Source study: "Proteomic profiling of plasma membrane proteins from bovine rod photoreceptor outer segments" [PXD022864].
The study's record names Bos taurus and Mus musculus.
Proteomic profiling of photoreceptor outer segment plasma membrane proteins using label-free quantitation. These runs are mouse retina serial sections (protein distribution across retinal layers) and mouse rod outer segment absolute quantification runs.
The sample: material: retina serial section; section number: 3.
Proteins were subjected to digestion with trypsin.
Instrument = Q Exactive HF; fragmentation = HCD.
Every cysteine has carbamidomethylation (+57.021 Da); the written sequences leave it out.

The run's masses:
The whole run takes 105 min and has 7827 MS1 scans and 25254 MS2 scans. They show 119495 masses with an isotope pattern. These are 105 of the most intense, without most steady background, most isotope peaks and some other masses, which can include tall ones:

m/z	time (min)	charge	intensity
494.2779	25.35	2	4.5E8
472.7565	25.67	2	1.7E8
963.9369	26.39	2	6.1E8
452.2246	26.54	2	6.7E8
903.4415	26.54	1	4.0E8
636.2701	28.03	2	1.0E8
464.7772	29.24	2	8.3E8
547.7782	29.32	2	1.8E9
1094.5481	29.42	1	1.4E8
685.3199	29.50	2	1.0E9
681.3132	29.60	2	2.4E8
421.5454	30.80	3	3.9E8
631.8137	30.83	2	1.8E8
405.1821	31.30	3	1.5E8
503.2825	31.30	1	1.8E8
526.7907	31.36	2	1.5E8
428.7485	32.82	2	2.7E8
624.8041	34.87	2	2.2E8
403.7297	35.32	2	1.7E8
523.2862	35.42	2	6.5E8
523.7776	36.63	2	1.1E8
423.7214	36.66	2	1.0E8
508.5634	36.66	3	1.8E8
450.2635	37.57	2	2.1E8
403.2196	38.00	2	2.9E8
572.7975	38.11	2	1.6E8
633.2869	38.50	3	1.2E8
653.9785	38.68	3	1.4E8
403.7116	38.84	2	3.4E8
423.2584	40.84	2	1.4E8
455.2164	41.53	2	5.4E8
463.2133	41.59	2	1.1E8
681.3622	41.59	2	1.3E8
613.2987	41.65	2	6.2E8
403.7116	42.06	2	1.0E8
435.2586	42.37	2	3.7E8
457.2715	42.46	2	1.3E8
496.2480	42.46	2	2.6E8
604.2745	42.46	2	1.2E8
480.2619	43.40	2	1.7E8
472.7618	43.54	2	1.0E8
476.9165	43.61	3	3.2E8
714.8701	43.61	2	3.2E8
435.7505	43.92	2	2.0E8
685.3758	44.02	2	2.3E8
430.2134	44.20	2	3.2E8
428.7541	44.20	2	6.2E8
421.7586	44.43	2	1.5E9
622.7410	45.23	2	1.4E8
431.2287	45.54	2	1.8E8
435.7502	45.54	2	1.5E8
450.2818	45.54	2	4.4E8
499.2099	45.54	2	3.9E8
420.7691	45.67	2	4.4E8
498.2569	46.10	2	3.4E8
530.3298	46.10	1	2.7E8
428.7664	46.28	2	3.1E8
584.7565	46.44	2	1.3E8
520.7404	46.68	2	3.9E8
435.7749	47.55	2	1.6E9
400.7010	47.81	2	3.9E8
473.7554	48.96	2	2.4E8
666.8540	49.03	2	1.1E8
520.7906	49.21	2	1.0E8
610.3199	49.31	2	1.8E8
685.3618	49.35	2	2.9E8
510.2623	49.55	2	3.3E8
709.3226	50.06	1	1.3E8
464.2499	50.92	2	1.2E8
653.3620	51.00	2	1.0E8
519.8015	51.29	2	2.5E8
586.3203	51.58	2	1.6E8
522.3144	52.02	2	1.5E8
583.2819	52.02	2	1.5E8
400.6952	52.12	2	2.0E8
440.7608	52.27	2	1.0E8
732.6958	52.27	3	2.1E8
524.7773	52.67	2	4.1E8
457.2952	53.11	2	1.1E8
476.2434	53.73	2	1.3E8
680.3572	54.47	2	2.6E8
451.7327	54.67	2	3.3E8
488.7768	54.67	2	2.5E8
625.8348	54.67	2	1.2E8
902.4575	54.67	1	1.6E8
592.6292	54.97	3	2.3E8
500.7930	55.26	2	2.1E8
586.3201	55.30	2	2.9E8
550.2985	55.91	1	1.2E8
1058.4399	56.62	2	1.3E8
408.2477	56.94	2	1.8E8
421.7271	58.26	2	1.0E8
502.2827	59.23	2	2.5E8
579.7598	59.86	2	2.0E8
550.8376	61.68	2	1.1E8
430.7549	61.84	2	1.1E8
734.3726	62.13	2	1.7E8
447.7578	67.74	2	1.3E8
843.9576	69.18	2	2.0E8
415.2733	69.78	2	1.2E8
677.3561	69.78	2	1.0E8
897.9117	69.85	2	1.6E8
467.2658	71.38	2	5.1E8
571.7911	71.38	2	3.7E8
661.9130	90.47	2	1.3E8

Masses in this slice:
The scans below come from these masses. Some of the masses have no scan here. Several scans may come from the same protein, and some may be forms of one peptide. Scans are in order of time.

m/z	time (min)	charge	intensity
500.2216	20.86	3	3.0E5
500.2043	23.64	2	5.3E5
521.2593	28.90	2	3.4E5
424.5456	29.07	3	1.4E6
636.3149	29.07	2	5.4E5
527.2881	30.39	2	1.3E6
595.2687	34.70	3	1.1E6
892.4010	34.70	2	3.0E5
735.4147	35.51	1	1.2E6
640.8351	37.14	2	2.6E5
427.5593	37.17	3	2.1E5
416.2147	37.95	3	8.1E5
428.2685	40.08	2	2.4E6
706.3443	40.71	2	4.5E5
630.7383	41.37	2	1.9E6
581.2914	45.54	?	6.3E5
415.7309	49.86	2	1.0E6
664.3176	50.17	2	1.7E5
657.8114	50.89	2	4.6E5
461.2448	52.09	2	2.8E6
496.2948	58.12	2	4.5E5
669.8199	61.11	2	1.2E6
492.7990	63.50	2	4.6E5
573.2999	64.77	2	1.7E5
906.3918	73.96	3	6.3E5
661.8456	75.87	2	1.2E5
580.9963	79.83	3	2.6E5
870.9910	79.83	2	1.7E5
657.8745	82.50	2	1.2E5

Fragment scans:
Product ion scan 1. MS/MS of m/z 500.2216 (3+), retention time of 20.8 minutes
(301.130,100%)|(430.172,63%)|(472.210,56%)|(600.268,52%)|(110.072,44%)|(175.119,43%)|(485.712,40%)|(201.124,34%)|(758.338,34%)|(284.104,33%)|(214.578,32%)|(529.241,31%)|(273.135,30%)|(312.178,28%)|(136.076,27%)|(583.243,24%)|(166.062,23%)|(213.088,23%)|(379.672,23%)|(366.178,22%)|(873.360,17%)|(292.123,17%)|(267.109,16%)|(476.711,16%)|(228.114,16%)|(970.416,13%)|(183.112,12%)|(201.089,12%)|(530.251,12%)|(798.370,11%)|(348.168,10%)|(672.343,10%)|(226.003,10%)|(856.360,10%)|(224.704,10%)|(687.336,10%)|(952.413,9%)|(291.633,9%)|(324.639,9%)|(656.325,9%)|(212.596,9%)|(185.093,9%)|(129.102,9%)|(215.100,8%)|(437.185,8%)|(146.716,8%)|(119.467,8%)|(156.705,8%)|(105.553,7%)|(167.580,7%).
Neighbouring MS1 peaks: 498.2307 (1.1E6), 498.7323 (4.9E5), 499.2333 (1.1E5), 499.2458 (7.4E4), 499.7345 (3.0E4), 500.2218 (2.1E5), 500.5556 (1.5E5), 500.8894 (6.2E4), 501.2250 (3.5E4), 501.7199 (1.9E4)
Best hit: YHEVPDGTQCHR (prob. 0.99)
Source protein: NADH dehydrogenase [ubiquinone] 1 alpha subcomplex subunit 11 (Ndufa11, Q9D8B4)
Labelled peaks:
- imm(H), 110.072
- imm(Y), 136.076
- y1, 175.119
- internal PD-CO, 185.093
- internal PD, 213.088
- internal HE, 267.109
- a2, 273.135
- y4-NH3++, 292.123
- b2, 301.130
- y2, 312.178
- internal HEV-H2O, 348.168
- internal HEV, 366.178
- y6++, 379.672
- b3, 430.172
- y7++, 437.185
- y3, 472.210
- y8-H2O++, 476.711
- y8++, 485.712
- b4, 529.241
- y4-NH3, 583.243
- y4, 600.268
- y6, 758.338
- y7, 873.360
- y8-H2O, 952.413
- y8, 970.416

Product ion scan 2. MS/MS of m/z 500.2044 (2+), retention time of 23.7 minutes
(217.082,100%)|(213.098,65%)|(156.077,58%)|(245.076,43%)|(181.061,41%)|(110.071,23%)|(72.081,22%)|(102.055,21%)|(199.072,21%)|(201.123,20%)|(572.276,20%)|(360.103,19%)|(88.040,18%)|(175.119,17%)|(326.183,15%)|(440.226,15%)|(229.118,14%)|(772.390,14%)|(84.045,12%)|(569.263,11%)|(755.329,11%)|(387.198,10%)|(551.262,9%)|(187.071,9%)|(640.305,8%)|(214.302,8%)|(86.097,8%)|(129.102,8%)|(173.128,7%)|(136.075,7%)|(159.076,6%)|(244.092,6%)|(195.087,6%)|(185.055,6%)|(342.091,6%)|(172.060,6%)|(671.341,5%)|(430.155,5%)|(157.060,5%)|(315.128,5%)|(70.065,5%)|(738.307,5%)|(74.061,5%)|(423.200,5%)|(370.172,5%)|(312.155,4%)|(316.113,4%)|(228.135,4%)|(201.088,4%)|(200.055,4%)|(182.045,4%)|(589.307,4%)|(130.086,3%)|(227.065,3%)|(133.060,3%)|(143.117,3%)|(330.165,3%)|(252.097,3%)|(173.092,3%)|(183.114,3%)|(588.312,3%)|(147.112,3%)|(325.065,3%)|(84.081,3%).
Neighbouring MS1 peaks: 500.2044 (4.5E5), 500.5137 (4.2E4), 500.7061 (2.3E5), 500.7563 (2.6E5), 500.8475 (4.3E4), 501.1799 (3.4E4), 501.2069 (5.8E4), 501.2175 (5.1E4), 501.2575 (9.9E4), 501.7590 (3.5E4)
Best hit: DEDAENLGH (prob. 0.99)
Source protein: Sodium/potassium-transporting ATPase subunit beta-2 (Atp1b2, P14231)
Labelled peaks:
- imm(E-H2O), 84.045
- imm(L/I), 86.097
- a1, 88.040
- imm(E), 102.055
- imm(H), 110.071
- y1, 156.077
- internal DA-CO, 159.076
- internal AE-CO, 173.092
- internal DA, 187.071
- y2-H2O, 195.087
- internal AE, 201.088
- y2, 213.098
- a2, 217.082
- b2-H2O, 227.065
- internal NL, 228.135
- internal EN, 244.092
- b2, 245.076
- internal AEN, 315.128
- internal EDA, 316.113
- y3, 326.183
- b3-H2O, 342.091
- b3, 360.103
- y4-NH3, 423.200
- internal DAEN, 430.155
- y4, 440.226
- y5-H2O, 551.262
- y5, 569.263
- y6, 640.305
- y7-NH3, 738.307
- y7, 755.329

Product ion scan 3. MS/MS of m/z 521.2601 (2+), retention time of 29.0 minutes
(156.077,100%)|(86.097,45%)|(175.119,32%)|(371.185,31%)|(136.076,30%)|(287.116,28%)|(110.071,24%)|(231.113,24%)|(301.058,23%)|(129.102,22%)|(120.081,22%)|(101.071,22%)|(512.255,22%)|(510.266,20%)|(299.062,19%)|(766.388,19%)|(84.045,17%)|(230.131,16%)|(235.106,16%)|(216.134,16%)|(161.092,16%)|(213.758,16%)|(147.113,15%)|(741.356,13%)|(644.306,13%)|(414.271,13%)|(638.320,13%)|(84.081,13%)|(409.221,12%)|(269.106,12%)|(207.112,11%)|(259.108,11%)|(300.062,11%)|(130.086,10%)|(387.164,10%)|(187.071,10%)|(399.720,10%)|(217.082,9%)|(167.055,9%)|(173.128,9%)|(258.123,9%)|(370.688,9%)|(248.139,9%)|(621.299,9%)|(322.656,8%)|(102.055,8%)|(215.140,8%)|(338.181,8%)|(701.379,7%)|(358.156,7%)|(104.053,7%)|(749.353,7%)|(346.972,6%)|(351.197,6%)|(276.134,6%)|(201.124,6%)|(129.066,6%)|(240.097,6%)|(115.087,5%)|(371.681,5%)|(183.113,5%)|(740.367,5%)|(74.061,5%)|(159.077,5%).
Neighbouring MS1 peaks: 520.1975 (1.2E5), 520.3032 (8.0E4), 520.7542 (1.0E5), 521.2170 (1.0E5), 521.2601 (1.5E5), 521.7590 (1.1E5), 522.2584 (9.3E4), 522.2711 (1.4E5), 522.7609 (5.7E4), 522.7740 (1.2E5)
Best hit: QFQQTAYR (prob. 0.99)
Source protein: Ras-specific guanine nucleotide-releasing factor 2 (Rasgrf2, P70392)
Labelled peaks:
- imm(T), 74.061
- imm(Q-NH3), 84.045
- a1, 101.071
- imm(F), 120.081
- imm(Y), 136.076
- y1, 175.119
- a2, 248.139
- b2-H2O, 258.123
- b2-NH3, 259.108
- b2, 276.134
- y2, 338.181
- b3-NH3, 387.164
- y3, 409.221
- y4, 510.266
- precursor-H2O++, 512.255
- y5-NH3, 621.299
- y5, 638.320
- y6-NH3, 749.353
- y6, 766.388

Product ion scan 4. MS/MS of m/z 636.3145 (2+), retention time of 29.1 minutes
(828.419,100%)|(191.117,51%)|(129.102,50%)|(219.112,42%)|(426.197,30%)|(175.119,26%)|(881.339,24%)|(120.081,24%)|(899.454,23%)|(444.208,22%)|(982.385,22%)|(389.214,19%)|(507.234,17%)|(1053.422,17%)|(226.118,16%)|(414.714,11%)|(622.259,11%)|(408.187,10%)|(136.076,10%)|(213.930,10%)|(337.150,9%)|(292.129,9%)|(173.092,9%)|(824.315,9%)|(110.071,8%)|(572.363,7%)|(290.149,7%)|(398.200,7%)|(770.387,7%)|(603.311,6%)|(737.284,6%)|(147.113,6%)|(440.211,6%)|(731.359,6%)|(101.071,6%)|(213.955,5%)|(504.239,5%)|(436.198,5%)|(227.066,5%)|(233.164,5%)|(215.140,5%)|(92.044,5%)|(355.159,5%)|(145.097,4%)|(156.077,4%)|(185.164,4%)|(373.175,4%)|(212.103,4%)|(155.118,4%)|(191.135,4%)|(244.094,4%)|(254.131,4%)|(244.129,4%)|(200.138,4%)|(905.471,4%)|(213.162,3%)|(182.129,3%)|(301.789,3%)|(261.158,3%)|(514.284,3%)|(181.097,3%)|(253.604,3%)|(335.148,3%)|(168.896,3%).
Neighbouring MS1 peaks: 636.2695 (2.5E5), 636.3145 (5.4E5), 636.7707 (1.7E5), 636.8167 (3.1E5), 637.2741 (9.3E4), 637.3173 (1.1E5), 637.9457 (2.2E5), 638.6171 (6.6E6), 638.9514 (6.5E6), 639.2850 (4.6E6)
Best hit: EDKAPQVDVDR (prob. 0.99)
Source protein: Glycine--tRNA ligase (Gars1, Q9CZD3)
Labelled peaks:
- imm(Q), 101.071
- y1, 175.119
- b2-H2O, 227.066
- y2, 290.149
- b3-H2O, 355.159
- b3, 373.175
- y3, 389.214
- y7++, 414.714
- b4-H2O, 426.197
- internal PQVD, 440.211
- b4, 444.208
- y4, 504.239
- y9++, 514.284
- y5, 603.311
- y6, 731.359
- y7, 828.419
- y8, 899.454

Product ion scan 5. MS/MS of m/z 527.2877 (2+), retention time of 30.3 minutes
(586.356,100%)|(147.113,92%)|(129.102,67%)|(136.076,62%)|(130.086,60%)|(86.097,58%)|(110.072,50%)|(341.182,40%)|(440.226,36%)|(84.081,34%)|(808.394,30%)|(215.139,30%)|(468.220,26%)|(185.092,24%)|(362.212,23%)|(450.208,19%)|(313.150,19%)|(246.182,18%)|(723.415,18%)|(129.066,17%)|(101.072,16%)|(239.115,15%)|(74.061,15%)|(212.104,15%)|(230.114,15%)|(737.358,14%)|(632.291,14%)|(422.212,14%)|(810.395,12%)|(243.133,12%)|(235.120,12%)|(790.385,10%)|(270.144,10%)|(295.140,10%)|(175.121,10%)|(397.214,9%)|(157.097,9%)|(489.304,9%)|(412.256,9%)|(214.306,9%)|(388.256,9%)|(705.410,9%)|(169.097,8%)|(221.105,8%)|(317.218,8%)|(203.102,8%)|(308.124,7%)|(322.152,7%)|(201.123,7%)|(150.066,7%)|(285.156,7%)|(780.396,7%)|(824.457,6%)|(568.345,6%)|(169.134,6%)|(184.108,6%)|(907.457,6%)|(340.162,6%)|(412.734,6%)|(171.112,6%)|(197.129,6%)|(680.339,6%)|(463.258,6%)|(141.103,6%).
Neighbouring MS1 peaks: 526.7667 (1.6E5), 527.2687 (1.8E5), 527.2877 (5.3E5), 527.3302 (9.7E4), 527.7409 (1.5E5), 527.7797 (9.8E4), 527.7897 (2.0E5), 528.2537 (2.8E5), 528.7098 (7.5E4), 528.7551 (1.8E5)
Best hit: QTTHQTLPK (prob. 0.75)
Labelled peaks:
- imm(T), 74.061
- imm(K-NH3), 84.081
- imm(L/I), 86.097
- a1, 101.072
- imm(H), 110.072
- y1-H2O, 129.102
- y1-NH3, 130.086
- y1, 147.113
- internal TT-H2O, 185.092
- internal TL-H2O, 197.129
- internal TT, 203.102
- b2-H2O, 212.104
- internal TL, 215.139
- internal TH-H2O, 221.105
- b2, 230.114
- internal TH, 239.115
- b3-H2O, 313.150
- b6-H2O++, 340.162
- y6++, 362.212
- y7++, 412.734
- a4, 440.226
- b4-H2O, 450.208
- y8++, 463.258
- b4, 468.220
- y5-H2O, 568.345
- y5, 586.356
- y6-H2O, 705.410
- y6, 723.415
- y7, 824.457
- b8, 907.457

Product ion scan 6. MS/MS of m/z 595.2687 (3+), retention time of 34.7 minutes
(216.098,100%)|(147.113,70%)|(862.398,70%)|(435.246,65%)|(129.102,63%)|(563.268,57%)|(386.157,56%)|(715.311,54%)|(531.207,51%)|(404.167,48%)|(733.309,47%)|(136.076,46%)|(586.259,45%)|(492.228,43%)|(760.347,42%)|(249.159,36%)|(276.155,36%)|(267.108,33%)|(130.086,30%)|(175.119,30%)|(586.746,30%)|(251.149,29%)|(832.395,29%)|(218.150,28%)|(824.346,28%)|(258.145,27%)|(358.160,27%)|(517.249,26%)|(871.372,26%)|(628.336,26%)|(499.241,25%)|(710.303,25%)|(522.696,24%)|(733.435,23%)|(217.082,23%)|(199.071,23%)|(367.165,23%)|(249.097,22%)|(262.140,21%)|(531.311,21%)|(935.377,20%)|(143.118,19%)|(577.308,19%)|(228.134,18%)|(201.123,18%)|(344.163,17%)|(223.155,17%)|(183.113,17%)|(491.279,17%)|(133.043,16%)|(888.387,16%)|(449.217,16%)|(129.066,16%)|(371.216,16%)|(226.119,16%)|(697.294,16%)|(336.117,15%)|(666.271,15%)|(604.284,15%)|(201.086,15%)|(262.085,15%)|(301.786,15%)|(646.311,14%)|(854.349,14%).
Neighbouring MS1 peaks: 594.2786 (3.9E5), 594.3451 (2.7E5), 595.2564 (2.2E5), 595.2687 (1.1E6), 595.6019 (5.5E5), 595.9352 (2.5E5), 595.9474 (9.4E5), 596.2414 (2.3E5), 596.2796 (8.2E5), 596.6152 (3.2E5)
Best hit: EHHLSEVQNM[Oxidation]ASEEK (prob. 0.99)
Source protein: Isocitrate dehydrogenase [NAD] subunit, mitochondrial (Idh3b, Q91VA7)
Labelled peaks:
- y1-H2O, 129.102
- y1-NH3, 130.086
- y1, 147.113
- b2-H2O, 249.097
- y2-H2O, 258.145
- b2, 267.108
- y2, 276.155
- b6-H2O++, 358.160
- b6++, 367.165
- b3-H2O, 386.157
- b3, 404.167
- y4, 492.228
- b4-H2O, 499.241
- b4, 517.249
- y5, 563.268
- b5, 604.284
- y6, 710.303
- b6-H2O, 715.311
- y7-CH4SO, 760.347
- y7, 824.346
- b7, 832.395
- y8-NH3, 935.377

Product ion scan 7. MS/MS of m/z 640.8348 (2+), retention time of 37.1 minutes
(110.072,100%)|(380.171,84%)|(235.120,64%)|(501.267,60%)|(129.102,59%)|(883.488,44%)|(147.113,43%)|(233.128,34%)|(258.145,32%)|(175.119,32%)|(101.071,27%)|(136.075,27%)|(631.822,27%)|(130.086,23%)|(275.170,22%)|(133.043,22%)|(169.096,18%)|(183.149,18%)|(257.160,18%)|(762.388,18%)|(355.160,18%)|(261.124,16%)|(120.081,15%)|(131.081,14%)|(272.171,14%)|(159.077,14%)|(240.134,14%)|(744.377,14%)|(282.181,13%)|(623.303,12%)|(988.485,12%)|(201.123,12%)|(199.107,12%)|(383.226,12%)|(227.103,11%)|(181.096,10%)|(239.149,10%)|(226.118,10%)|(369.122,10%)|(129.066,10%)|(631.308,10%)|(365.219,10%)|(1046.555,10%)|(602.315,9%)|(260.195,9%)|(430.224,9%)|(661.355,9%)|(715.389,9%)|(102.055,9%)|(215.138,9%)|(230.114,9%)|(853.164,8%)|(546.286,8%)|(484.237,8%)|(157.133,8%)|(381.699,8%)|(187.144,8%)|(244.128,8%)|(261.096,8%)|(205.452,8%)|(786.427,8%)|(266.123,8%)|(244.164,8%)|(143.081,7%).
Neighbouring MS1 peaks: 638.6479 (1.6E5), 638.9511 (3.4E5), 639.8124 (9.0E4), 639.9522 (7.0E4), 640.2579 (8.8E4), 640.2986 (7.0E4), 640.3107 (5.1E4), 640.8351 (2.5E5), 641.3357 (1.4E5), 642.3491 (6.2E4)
Best hit: HPYPALTPEQK (prob. 0.99)
Source protein: Fructose-bisphosphate aldolase A (Aldoa, P05064)
Labelled peaks:
- imm(Q), 101.071
- imm(E), 102.055
- imm(H), 110.072
- y1-H2O, 129.102
- y1-NH3, 130.086
- imm(Y), 136.075
- y1, 147.113
- internal PA, 169.096
- internal TP-H2O, 181.096
- internal LT-CO, 187.144
- internal TP, 199.107
- internal LT, 215.138
- internal PE, 227.103
- internal PY-CO, 233.128
- b2, 235.120
- y2-H2O, 257.160
- y2-NH3, 258.145
- internal PY, 261.124
- y2, 275.170
- internal PAL, 282.181
- internal PEQ, 355.160
- b3-H2O, 380.171
- b7-H2O++, 381.699
- b8-H2O++, 430.224
- y4-NH3, 484.237
- y4, 501.267
- y5, 602.315
- precursor-H2O++, 631.822
- b6-H2O, 661.355
- y6, 715.389
- b7-H2O, 762.388
- y7, 786.427
- y8, 883.488
- b9-H2O, 988.485
- y9, 1046.555

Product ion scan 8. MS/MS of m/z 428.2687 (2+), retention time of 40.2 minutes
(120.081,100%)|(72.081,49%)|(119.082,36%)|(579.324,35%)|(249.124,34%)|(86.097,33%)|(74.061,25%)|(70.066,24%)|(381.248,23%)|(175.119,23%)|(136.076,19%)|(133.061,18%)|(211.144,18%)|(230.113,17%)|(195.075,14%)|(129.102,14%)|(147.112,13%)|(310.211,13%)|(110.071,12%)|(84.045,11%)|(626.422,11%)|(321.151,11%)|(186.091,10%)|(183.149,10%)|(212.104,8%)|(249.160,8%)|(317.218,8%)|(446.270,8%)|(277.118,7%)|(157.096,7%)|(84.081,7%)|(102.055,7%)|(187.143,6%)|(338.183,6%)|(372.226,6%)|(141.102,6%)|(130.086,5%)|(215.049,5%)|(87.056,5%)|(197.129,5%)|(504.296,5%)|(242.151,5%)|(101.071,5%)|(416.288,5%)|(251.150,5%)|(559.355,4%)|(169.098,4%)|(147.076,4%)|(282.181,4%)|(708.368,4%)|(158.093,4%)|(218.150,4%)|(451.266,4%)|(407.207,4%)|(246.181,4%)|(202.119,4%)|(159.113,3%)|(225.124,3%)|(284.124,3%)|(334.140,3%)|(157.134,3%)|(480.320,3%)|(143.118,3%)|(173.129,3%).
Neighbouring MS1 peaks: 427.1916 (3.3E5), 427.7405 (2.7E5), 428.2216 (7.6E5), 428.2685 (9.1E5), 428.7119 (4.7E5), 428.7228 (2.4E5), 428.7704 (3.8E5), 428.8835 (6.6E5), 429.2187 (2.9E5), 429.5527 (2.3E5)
Best hit: TQPLVAVK (prob. 0.75)
Source protein: Sodium/potassium-transporting ATPase subunit beta-2 (Atp1b2, P14231), if the peptide is right
Labelled peaks:
- imm(P), 70.066
- imm(V), 72.081
- a1, 74.061
- imm(Q-NH3), 84.045
- imm(K-NH3), 84.081
- imm(L/I), 86.097
- imm(Q), 101.071
- y1-H2O, 129.102
- y1-NH3, 130.086
- y1, 147.112
- a2, 202.119
- b2-H2O, 212.104
- b2, 230.113
- y2, 246.181
- internal PLV, 310.211
- y3, 317.218
- internal PLVA, 381.248
- y4, 416.288
- internal PLVAV, 480.320
- y6, 626.422

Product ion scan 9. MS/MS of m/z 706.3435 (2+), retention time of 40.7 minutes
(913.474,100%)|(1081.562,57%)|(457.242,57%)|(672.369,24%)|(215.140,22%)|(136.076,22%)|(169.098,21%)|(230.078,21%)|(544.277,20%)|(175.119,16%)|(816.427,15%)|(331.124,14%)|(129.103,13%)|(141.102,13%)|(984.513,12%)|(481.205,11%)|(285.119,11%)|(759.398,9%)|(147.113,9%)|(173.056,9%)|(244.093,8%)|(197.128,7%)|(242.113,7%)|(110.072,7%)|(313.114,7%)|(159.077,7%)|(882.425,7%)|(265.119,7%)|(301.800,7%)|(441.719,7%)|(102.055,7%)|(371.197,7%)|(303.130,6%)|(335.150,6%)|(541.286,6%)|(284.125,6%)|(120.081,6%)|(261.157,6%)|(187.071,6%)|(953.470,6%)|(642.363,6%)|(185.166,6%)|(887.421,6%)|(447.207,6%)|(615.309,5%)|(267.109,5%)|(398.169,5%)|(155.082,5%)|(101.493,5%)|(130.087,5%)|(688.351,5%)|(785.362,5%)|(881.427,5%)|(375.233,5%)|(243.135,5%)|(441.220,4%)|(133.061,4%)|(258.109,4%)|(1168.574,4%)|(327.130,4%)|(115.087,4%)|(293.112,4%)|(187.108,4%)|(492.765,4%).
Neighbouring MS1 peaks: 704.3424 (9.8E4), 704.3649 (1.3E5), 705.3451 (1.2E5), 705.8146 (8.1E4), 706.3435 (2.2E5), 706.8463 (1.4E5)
Best hit: N[Deamidated]GGTPAPGSPAESLR (prob. 0.98)
Source protein: Tudor domain-containing protein 7 (Tdrd7, Q8K1H1)
Labelled peaks:
- imm(E), 102.055
- internal PA-CO, 141.102
- internal PG, 155.082
- internal GT, 159.077
- internal PA, 169.098
- b2, 173.056
- y1, 175.119
- b3, 230.078
- internal PGS, 242.113
- a4, 303.130
- b4-H2O, 313.114
- b4, 331.124
- y7-H2O++, 371.197
- y3, 375.233
- y9++, 457.242
- b6-H2O, 481.205
- y10++, 492.765
- y11++, 541.286
- y6, 672.369
- y7, 759.398
- y8, 816.427
- y9, 913.474
- y10, 984.513
- y11, 1081.562

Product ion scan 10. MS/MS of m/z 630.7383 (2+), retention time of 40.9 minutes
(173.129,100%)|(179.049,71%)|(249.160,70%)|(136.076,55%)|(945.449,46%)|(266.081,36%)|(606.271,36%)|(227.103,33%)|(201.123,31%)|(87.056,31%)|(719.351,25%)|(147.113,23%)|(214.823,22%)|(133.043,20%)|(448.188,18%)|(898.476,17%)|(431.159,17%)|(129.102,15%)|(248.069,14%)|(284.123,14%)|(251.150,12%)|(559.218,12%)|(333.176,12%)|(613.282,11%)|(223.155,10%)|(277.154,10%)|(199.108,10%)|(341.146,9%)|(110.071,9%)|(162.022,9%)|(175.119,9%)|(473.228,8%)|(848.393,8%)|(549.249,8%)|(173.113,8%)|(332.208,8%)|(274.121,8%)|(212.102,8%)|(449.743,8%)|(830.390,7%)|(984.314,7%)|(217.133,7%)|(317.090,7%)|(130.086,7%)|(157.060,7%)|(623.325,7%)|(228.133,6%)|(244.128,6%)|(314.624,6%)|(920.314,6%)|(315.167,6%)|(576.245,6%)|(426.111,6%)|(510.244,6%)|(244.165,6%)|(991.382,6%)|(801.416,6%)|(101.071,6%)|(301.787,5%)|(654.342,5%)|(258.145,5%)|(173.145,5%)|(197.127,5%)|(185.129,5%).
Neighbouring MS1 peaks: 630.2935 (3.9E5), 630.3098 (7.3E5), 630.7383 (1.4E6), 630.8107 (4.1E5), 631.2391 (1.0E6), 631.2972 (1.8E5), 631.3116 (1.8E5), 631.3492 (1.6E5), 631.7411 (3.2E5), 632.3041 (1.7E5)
Best hit: none found

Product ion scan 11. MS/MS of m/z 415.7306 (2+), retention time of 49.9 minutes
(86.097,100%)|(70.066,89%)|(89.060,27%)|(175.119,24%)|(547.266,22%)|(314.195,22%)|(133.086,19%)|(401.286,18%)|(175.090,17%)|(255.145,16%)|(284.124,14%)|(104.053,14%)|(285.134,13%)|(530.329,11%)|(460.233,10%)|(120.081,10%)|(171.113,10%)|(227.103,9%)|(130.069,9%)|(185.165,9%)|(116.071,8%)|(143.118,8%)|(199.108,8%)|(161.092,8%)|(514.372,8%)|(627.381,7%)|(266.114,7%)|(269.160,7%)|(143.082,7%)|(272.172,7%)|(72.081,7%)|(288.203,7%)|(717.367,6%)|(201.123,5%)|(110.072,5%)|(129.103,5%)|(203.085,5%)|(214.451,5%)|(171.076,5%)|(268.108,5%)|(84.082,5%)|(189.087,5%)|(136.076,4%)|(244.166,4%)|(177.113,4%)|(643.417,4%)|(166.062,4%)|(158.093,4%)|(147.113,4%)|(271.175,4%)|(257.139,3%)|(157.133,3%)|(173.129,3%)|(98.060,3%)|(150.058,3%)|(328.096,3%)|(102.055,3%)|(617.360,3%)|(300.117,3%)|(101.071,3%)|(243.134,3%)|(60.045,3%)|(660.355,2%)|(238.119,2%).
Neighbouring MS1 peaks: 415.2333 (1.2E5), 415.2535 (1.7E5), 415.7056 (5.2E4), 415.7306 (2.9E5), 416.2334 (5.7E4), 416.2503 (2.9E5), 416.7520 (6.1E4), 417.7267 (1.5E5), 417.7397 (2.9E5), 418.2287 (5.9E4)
Best hit: LGLSGMPR (prob. 0.99)
Source protein: Cytochrome c oxidase subunit 1 (Mtco1, P00397) (or a close relative)
Labelled peaks:
- imm(S), 60.045
- imm(P), 70.066
- imm(L/I), 86.097
- imm(M), 104.053
- a2, 143.118
- y1-NH3, 158.093
- b2, 171.113
- internal LS-CO, 173.129
- y1, 175.119
- internal LS, 201.123
- y2-NH3, 255.145
- y2, 272.172
- y4, 460.233
- y5, 547.266
- y6, 660.355
- y7, 717.367

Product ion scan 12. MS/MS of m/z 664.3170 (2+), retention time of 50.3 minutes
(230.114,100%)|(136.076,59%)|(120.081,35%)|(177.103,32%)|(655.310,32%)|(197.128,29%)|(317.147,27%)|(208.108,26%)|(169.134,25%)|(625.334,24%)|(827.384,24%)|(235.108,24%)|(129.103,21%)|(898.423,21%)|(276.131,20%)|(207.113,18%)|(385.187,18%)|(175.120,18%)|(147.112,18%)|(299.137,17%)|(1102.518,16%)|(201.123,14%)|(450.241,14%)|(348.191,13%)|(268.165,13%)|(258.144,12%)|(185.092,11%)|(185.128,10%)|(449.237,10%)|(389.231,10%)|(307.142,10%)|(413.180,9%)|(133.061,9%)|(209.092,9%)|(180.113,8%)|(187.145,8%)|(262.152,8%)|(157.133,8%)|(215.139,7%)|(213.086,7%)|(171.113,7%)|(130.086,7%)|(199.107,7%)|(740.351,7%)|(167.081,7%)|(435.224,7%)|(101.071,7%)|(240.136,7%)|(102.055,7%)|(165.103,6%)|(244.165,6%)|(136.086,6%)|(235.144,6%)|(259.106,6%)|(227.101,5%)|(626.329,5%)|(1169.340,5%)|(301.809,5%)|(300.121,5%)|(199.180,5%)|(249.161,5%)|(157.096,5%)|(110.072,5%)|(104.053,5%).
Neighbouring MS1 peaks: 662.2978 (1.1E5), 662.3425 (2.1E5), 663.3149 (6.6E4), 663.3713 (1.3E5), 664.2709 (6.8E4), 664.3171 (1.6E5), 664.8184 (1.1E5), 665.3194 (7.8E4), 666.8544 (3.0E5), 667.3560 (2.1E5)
Best hit: QPGFASDYSISR (prob. 0.99)
Source protein: Tudor domain-containing protein 7 (Tdrd7, Q8K1H1)
Labelled peaks:
- a1, 101.071
- imm(F), 120.081
- imm(Y), 136.076
- y1, 175.120
- b2-H2O, 208.108
- b2-NH3, 209.092
- y2, 262.152
- b4-NH3, 413.180
- y5, 625.334
- precursor-H2O++, 655.310
- y6, 740.351
- y7, 827.384
- y8, 898.423
- y10, 1102.518

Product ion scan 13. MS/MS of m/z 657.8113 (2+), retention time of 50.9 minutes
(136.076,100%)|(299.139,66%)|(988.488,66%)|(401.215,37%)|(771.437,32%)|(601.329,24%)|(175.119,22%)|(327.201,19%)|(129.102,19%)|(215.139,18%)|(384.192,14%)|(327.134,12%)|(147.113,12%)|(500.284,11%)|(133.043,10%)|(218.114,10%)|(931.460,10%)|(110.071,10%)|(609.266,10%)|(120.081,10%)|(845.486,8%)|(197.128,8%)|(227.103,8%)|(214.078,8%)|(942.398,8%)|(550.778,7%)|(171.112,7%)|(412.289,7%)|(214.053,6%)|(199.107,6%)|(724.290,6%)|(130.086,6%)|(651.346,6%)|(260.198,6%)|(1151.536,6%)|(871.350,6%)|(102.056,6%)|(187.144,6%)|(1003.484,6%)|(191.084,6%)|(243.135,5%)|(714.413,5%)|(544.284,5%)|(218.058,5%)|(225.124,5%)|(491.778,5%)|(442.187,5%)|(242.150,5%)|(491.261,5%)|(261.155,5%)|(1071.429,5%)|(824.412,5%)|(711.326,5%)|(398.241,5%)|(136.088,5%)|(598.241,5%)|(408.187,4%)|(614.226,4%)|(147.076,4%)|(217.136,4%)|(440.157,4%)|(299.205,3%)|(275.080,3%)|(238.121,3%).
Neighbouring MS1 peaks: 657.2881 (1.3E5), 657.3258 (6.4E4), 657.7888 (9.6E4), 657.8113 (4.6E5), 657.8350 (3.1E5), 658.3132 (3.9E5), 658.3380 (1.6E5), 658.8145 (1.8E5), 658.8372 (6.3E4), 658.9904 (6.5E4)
Best hit: YYGCGLTVPER (prob. 0.99)
Source protein: Arsenite methyltransferase (As3mt, Q91WU5)
Labelled peaks:
- imm(E), 102.056
- imm(C(cam)), 133.043
- imm(Y), 136.076
- internal GL, 171.112
- y1, 175.119
- internal LT-CO, 187.144
- internal VP, 197.128
- internal PE-CO, 199.107
- internal LT, 215.139
- internal GC, 218.058
- internal PE, 227.103
- internal GCG, 275.080
- a2, 299.139
- b2, 327.134
- y3-NH3, 384.192
- y3, 401.215
- y4, 500.284
- y5, 601.329
- y6, 714.413
- y7, 771.437
- y8, 931.460
- y9, 988.488

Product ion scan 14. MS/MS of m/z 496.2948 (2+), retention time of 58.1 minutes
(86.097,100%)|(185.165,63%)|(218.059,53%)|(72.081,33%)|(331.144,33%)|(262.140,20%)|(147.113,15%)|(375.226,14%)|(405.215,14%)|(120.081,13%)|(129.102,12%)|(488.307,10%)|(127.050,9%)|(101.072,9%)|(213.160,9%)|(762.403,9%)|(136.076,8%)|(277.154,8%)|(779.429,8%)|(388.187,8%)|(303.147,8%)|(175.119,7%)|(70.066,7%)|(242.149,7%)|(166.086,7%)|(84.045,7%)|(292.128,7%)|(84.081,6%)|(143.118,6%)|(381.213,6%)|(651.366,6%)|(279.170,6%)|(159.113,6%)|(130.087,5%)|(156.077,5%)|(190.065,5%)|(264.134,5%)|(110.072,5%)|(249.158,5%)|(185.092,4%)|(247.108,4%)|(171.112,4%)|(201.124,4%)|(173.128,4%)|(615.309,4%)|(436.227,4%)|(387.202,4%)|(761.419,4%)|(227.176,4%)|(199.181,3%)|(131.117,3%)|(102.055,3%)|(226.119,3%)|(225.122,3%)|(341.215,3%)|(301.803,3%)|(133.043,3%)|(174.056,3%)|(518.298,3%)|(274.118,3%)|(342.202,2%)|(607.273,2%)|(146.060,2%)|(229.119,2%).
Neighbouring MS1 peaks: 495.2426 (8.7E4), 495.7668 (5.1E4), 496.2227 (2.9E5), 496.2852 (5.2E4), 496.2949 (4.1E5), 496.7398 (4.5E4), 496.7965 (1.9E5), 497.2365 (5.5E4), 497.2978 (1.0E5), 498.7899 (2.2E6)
Best hit: VIQYLLDK (prob. 0.99)
Source protein: Ras-specific guanine nucleotide-releasing factor 2 (Rasgrf2, P70392)
Labelled peaks:
- imm(V), 72.081
- imm(Q-NH3), 84.045
- imm(K-NH3), 84.081
- imm(L/I), 86.097
- imm(Q), 101.072
- y1-H2O, 129.102
- y1-NH3, 130.087
- imm(Y), 136.076
- y1, 147.113
- a2, 185.165
- internal LL-CO, 199.181
- internal LD-CO, 201.124
- b2, 213.160
- internal LL, 227.176
- internal LD, 229.119
- internal IQ, 242.149
- internal YL-CO, 249.158
- y2, 262.140
- internal QY-CO, 264.134
- internal YL, 277.154
- internal QY, 292.128
- b3, 341.215
- internal LLD, 342.202
- y3, 375.226
- y6-H2O++, 381.213
- internal IQY, 405.215
- y4, 488.307
- internal IQYL, 518.298
- y5, 651.366
- y6-H2O, 761.419
- y6-NH3, 762.403
- y6, 779.429

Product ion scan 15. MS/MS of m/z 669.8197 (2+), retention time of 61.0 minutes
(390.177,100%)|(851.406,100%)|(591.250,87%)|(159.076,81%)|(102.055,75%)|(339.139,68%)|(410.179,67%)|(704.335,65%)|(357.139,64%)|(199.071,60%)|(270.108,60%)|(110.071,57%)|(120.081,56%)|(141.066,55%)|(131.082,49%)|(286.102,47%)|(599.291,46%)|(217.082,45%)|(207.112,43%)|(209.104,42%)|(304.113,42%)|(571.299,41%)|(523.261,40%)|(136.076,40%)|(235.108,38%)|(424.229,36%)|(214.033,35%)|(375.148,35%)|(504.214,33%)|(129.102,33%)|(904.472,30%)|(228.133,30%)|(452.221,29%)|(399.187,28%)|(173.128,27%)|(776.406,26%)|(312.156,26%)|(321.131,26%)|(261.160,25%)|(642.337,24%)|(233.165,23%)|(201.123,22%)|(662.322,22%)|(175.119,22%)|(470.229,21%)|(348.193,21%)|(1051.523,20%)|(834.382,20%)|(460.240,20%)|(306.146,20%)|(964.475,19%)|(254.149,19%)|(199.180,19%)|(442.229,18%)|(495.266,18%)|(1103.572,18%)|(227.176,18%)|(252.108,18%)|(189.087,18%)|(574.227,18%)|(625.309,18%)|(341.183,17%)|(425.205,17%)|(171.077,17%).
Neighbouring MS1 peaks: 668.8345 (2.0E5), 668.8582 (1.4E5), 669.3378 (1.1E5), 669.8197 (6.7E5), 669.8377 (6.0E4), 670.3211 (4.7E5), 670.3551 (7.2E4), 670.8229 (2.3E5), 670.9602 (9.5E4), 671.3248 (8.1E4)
Best hit: ASESLFISNHAY (prob. 0.99)
Source protein: Fructose-bisphosphate aldolase A (Aldoa, P05064)
Labelled peaks:
- imm(E), 102.055
- imm(H), 110.071
- imm(F), 120.081
- a2, 131.082
- imm(Y), 136.076
- b2-H2O, 141.066
- b2, 159.076
- internal SL-CO, 173.128
- internal SE-CO, 189.087
- internal SE-H2O, 199.071
- internal SL, 201.123
- internal HA, 209.104
- internal SE, 217.082
- internal LF-CO, 233.165
- y2-H2O, 235.108
- internal NH, 252.108
- internal LF, 261.160
- b3-H2O, 270.108
- internal SES-H2O, 286.102
- internal SES, 304.113
- internal SNH-H2O, 321.131
- internal SNH, 339.139
- internal SLF, 348.193
- b4-H2O, 357.139
- b4, 375.148
- y3, 390.177
- internal SNHA, 410.179
- internal ISNH, 452.221
- b5-H2O, 470.229
- y4, 504.214
- y5-NH3, 574.227
- y5, 591.250
- y6, 704.335
- y7-NH3, 834.382
- y7, 851.406
- y8, 964.475
- y9, 1051.523

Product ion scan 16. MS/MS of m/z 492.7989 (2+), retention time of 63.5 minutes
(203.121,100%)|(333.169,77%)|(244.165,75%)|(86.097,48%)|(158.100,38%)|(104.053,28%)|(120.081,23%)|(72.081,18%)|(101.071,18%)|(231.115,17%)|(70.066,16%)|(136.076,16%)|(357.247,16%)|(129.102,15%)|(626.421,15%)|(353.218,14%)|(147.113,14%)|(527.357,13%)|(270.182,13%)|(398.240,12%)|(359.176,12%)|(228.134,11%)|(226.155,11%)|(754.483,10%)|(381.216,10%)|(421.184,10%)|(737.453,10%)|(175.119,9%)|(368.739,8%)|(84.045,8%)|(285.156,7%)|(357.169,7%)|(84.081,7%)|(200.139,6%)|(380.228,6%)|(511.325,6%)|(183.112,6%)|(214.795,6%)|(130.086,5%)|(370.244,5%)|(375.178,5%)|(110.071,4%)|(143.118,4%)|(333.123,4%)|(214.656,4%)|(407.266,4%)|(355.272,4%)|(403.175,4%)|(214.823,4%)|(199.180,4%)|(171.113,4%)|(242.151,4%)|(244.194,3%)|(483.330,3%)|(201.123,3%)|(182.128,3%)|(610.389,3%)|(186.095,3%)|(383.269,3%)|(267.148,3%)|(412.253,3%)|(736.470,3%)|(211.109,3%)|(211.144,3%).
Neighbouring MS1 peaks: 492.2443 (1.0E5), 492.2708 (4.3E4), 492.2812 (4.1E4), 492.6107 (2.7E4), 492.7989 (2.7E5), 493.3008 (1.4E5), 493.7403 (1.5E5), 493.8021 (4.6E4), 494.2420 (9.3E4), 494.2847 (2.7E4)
Best hit: MVQVGLLPK (prob. 0.99)
Source protein: Kinesin-associated protein 3 (Kifap3, P70188)
Labelled peaks:
- imm(P), 70.066
- imm(V), 72.081
- imm(Q-NH3), 84.045
- imm(K-NH3), 84.081
- imm(L/I), 86.097
- imm(Q), 101.071
- imm(M), 104.053
- y1-H2O, 129.102
- y1-NH3, 130.086
- internal GL-CO, 143.118
- y1, 147.113
- internal GL, 171.113
- internal VQ-CO, 200.139
- a2, 203.121
- internal LP, 211.144
- y2-H2O, 226.155
- internal VQ, 228.134
- b2, 231.115
- y2, 244.165
- internal VGL, 270.182
- internal QVG, 285.156
- y3, 357.247
- b3, 359.176
- internal QVGL, 398.240
- y5, 527.357
- y6, 626.421
- y7-NH3, 737.453
- y7, 754.483

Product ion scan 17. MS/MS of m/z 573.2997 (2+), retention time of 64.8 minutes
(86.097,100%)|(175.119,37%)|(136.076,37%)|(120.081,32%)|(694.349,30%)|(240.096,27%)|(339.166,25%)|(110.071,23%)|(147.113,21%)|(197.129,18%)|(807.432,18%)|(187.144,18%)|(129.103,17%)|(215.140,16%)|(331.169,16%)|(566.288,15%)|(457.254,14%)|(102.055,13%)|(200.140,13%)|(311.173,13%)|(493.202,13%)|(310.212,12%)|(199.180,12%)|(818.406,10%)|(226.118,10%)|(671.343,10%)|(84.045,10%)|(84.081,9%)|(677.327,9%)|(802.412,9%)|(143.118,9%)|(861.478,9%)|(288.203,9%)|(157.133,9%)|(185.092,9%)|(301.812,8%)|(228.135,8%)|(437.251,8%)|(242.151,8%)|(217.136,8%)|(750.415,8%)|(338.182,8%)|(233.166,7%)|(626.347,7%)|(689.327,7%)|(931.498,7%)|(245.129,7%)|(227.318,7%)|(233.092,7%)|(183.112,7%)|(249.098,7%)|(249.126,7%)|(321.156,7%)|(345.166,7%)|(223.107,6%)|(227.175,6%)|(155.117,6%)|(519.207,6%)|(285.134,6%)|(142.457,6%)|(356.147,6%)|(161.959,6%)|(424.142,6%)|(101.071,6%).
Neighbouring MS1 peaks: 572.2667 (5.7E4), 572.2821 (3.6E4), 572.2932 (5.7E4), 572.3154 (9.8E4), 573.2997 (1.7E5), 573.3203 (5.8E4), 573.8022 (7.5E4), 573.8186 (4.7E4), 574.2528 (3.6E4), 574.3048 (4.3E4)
Best hit: [Gln->pyro-Glu]-QQVLQEVYR (prob. 0.99)
Source protein: Arsenite methyltransferase (As3mt, Q91WU5)
Labelled peaks:
- a1, 84.045
- imm(L/I), 86.097
- imm(Q), 101.071
- imm(E), 102.055
- imm(Y), 136.076
- y1, 175.119
- internal QV-CO, 200.140
- internal QV, 228.135
- b2, 240.096
- internal LQ, 242.151
- a3, 311.173
- b3-H2O, 321.156
- y2, 338.182
- b3, 339.166
- y3, 437.251
- y4, 566.288
- y5-NH3, 677.327
- y5, 694.349
- y6, 807.432

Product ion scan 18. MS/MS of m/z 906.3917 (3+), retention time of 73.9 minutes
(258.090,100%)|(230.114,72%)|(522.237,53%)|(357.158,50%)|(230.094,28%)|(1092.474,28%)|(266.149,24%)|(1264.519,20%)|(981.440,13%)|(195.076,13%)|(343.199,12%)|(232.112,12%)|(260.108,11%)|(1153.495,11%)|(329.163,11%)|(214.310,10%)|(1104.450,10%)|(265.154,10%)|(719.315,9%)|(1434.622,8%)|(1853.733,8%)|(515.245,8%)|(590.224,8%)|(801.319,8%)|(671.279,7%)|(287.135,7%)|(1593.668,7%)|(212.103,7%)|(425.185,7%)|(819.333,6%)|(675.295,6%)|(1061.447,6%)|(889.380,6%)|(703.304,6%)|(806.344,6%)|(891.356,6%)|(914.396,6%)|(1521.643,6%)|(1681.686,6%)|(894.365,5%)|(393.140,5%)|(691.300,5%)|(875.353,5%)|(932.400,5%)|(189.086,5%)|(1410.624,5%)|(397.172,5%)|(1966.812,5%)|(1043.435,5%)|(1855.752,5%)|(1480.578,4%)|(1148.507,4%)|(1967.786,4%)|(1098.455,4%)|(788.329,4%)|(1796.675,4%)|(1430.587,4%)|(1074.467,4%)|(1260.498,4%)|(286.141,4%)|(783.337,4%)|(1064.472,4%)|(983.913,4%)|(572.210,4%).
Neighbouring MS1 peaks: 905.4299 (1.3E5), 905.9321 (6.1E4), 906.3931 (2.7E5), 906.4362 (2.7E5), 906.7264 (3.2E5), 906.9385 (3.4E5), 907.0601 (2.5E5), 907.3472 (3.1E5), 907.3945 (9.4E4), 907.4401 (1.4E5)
Best hit: TQLGDCSGIGDPTHYGYSTGQPCVF (prob. 0.90)
Source protein: Sodium/potassium-transporting ATPase subunit beta-2 (Atp1b2, P14231)
Labelled peaks:
- b2-H2O, 212.103
- b2, 230.114
- y2, 265.154
- internal LGD, 286.141
- internal TGQ, 287.135
- b3, 343.199
- internal PCV, 357.158
- y3, 425.185
- b5, 515.245
- y4, 522.237
- internal PTHYGY, 719.315
- b8-H2O, 801.319
- b8, 819.333
- b9-H2O, 914.396
- b9, 932.400
- b21++, 1098.455
- b11, 1104.450

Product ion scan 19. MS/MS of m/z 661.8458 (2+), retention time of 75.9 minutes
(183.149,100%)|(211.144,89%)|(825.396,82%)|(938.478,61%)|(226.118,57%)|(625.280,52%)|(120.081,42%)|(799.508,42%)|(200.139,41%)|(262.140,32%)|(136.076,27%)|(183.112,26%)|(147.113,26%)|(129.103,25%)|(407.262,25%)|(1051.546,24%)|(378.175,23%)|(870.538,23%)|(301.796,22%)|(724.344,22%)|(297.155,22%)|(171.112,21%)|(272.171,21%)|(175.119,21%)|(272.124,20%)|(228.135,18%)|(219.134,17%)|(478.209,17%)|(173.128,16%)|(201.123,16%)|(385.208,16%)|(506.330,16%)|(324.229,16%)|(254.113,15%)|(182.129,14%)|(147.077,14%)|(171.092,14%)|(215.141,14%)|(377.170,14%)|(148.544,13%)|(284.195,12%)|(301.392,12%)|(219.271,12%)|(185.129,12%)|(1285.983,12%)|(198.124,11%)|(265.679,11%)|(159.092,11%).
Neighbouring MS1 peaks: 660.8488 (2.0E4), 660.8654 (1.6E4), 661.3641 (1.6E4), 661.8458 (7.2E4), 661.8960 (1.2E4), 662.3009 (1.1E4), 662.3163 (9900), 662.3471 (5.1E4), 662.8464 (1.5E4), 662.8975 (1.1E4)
Best hit: SSPLITVFTDDK (prob. 0.99)
Source protein: BOS complex subunit NOMO1 (Nomo1, Q6GQT9)
Labelled peaks:
- imm(F), 120.081
- y1-H2O, 129.103
- a2, 147.077
- y1, 147.113
- b3-H2O, 254.113
- y2, 262.140
- b3, 272.124
- internal PLI, 324.229
- y3, 377.170
- b4, 385.208
- y4, 478.209
- y5, 625.280
- y6, 724.344
- y7, 825.396
- y8, 938.478
- y9, 1051.546

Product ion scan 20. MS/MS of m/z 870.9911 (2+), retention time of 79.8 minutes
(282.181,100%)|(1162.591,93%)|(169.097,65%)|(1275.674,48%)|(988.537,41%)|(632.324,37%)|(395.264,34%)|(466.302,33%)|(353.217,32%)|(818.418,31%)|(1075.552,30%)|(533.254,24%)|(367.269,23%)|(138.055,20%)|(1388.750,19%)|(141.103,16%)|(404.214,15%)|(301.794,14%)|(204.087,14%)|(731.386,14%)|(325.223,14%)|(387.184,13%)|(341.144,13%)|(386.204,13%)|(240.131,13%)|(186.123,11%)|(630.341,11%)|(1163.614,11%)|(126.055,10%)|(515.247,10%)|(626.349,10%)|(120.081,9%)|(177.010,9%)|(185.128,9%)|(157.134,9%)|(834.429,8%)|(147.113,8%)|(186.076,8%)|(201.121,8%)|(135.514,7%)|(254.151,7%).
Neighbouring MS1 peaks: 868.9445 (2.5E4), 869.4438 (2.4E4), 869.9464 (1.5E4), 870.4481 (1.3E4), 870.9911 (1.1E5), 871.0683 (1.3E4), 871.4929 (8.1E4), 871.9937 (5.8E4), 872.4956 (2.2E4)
Best hit: IAPALISSGISVVEQEK (prob. 0.99)
Source protein: Gamma-enolase (Eno2, P17183)
Labelled peaks:
- internal AP-CO, 141.103
- y1, 147.113
- a2, 157.134
- internal AP, 169.097
- b2, 185.128
- internal IS, 201.121
- b3, 282.181
- a4, 325.223
- b4, 353.217
- y3-H2O, 386.204
- y3-NH3, 387.184
- internal PALI, 395.264
- y3, 404.214
- b5, 466.302
- y4-H2O, 515.247
- y4, 533.254
- y5, 632.324
- y6, 731.386
- y7, 818.418
- y9, 988.537
- y10, 1075.552
- y11, 1162.591
- y12, 1275.674
- y13, 1388.750

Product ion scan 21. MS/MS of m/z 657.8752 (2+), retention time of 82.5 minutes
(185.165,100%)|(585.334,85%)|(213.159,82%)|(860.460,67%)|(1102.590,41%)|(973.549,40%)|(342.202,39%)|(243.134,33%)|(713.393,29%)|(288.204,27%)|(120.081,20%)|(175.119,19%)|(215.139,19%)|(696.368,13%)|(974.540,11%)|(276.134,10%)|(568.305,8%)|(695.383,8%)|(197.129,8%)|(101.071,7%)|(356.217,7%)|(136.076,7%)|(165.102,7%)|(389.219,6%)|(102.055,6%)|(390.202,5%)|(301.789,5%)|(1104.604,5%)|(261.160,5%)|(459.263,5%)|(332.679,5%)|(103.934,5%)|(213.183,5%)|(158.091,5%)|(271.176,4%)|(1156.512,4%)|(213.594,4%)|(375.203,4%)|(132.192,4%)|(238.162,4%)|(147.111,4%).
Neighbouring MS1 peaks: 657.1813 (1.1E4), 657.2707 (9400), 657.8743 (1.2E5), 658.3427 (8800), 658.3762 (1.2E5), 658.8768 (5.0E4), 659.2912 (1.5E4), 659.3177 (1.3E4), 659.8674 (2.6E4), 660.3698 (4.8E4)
Best hit: VLELFQPAELR (prob. 0.99)
Source protein: Hect domain and RLD 3 (Herc3, A6H6S0)
Labelled peaks:
- imm(Q), 101.071
- imm(E), 102.055
- imm(F), 120.081
- y1-NH3, 158.091
- y1, 175.119
- a2, 185.165
- b2, 213.159
- internal LE-CO, 215.139
- internal LE, 243.134
- internal LF, 261.160
- y2-NH3, 271.176
- internal FQ, 276.134
- y2, 288.204
- b3, 342.202
- internal LEL, 356.217
- internal LFQ, 389.219
- internal ELF, 390.202
- y5-NH3, 568.305
- y5, 585.334
- y6-H2O, 695.383
- y6-NH3, 696.368
- y6, 713.393
- y7, 860.460
- y8, 973.549
- y9, 1102.590

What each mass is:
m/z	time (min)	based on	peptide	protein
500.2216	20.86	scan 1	YHEVPDGTQCHR	Ndufa11
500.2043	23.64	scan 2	DEDAENLGH	Atp1b2
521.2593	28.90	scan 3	QFQQTAYR	Rasgrf2
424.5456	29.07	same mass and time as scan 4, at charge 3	EDKAPQVDVDR	Gars1
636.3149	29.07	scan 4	EDKAPQVDVDR	Gars1
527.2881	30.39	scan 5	QTTHQTLPK (uncertain)	-
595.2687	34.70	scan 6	EHHLSEVQNM[Oxidation]ASEEK	Idh3b
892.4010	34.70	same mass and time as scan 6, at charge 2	EHHLSEVQNM[Oxidation]ASEEK	Idh3b
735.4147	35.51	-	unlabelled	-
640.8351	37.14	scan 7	HPYPALTPEQK	Aldoa
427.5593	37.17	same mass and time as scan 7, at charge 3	HPYPALTPEQK	Aldoa
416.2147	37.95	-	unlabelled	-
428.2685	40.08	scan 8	TQPLVAVK (uncertain)	Atp1b2, if the peptide is right
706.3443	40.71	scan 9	N[Deamidated]GGTPAPGSPAESLR	Tdrd7
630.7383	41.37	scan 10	unlabelled	-
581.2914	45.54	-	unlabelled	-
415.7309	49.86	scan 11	LGLSGMPR	Mtco1 (or a close relative)
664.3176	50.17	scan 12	QPGFASDYSISR	Tdrd7
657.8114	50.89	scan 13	YYGCGLTVPER	As3mt
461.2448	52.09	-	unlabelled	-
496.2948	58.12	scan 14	VIQYLLDK	Rasgrf2
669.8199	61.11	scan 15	ASESLFISNHAY	Aldoa
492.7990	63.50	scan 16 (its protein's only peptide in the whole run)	MVQVGLLPK	Kifap3 (rests on one peptide)
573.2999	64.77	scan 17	[Gln->pyro-Glu]-QQVLQEVYR	As3mt
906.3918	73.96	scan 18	TQLGDCSGIGDPTHYGYSTGQPCVF	Atp1b2
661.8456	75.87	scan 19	SSPLITVFTDDK	Nomo1
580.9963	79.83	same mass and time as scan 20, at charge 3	IAPALISSGISVVEQEK	Eno2
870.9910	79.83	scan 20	IAPALISSGISVVEQEK	Eno2
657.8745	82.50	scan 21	VLELFQPAELR	Herc3

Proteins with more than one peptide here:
- Scans 2 and 18: 2 peptides of Sodium/potassium-transporting ATPase subunit beta-2 (Atp1b2, P14231). These scans cover residues 155-179 and 205-213 of its 290 residues. Scan 8 may belong here too.
- Scans 3 and 14: 2 peptides of Ras-specific guanine nucleotide-releasing factor 2 (Rasgrf2, P70392). These scans cover residues 1146-1153 and 1160-1167 of its 1189 residues.
- Scans 7 and 15: 2 peptides of Fructose-bisphosphate aldolase A (Aldoa, P05064). These scans cover residues 3-13 and 353-364 of its 364 residues.
- Scans 9 and 12: 2 peptides of Tudor domain-containing protein 7 (Tdrd7, Q8K1H1). These scans cover residues 125-136 and 852-866 of its 1086 residues.
- Scans 13 and 17: 2 peptides of Arsenite methyltransferase (As3mt, Q91WU5). These scans cover residues 59-69 and 166-174 of its 376 residues.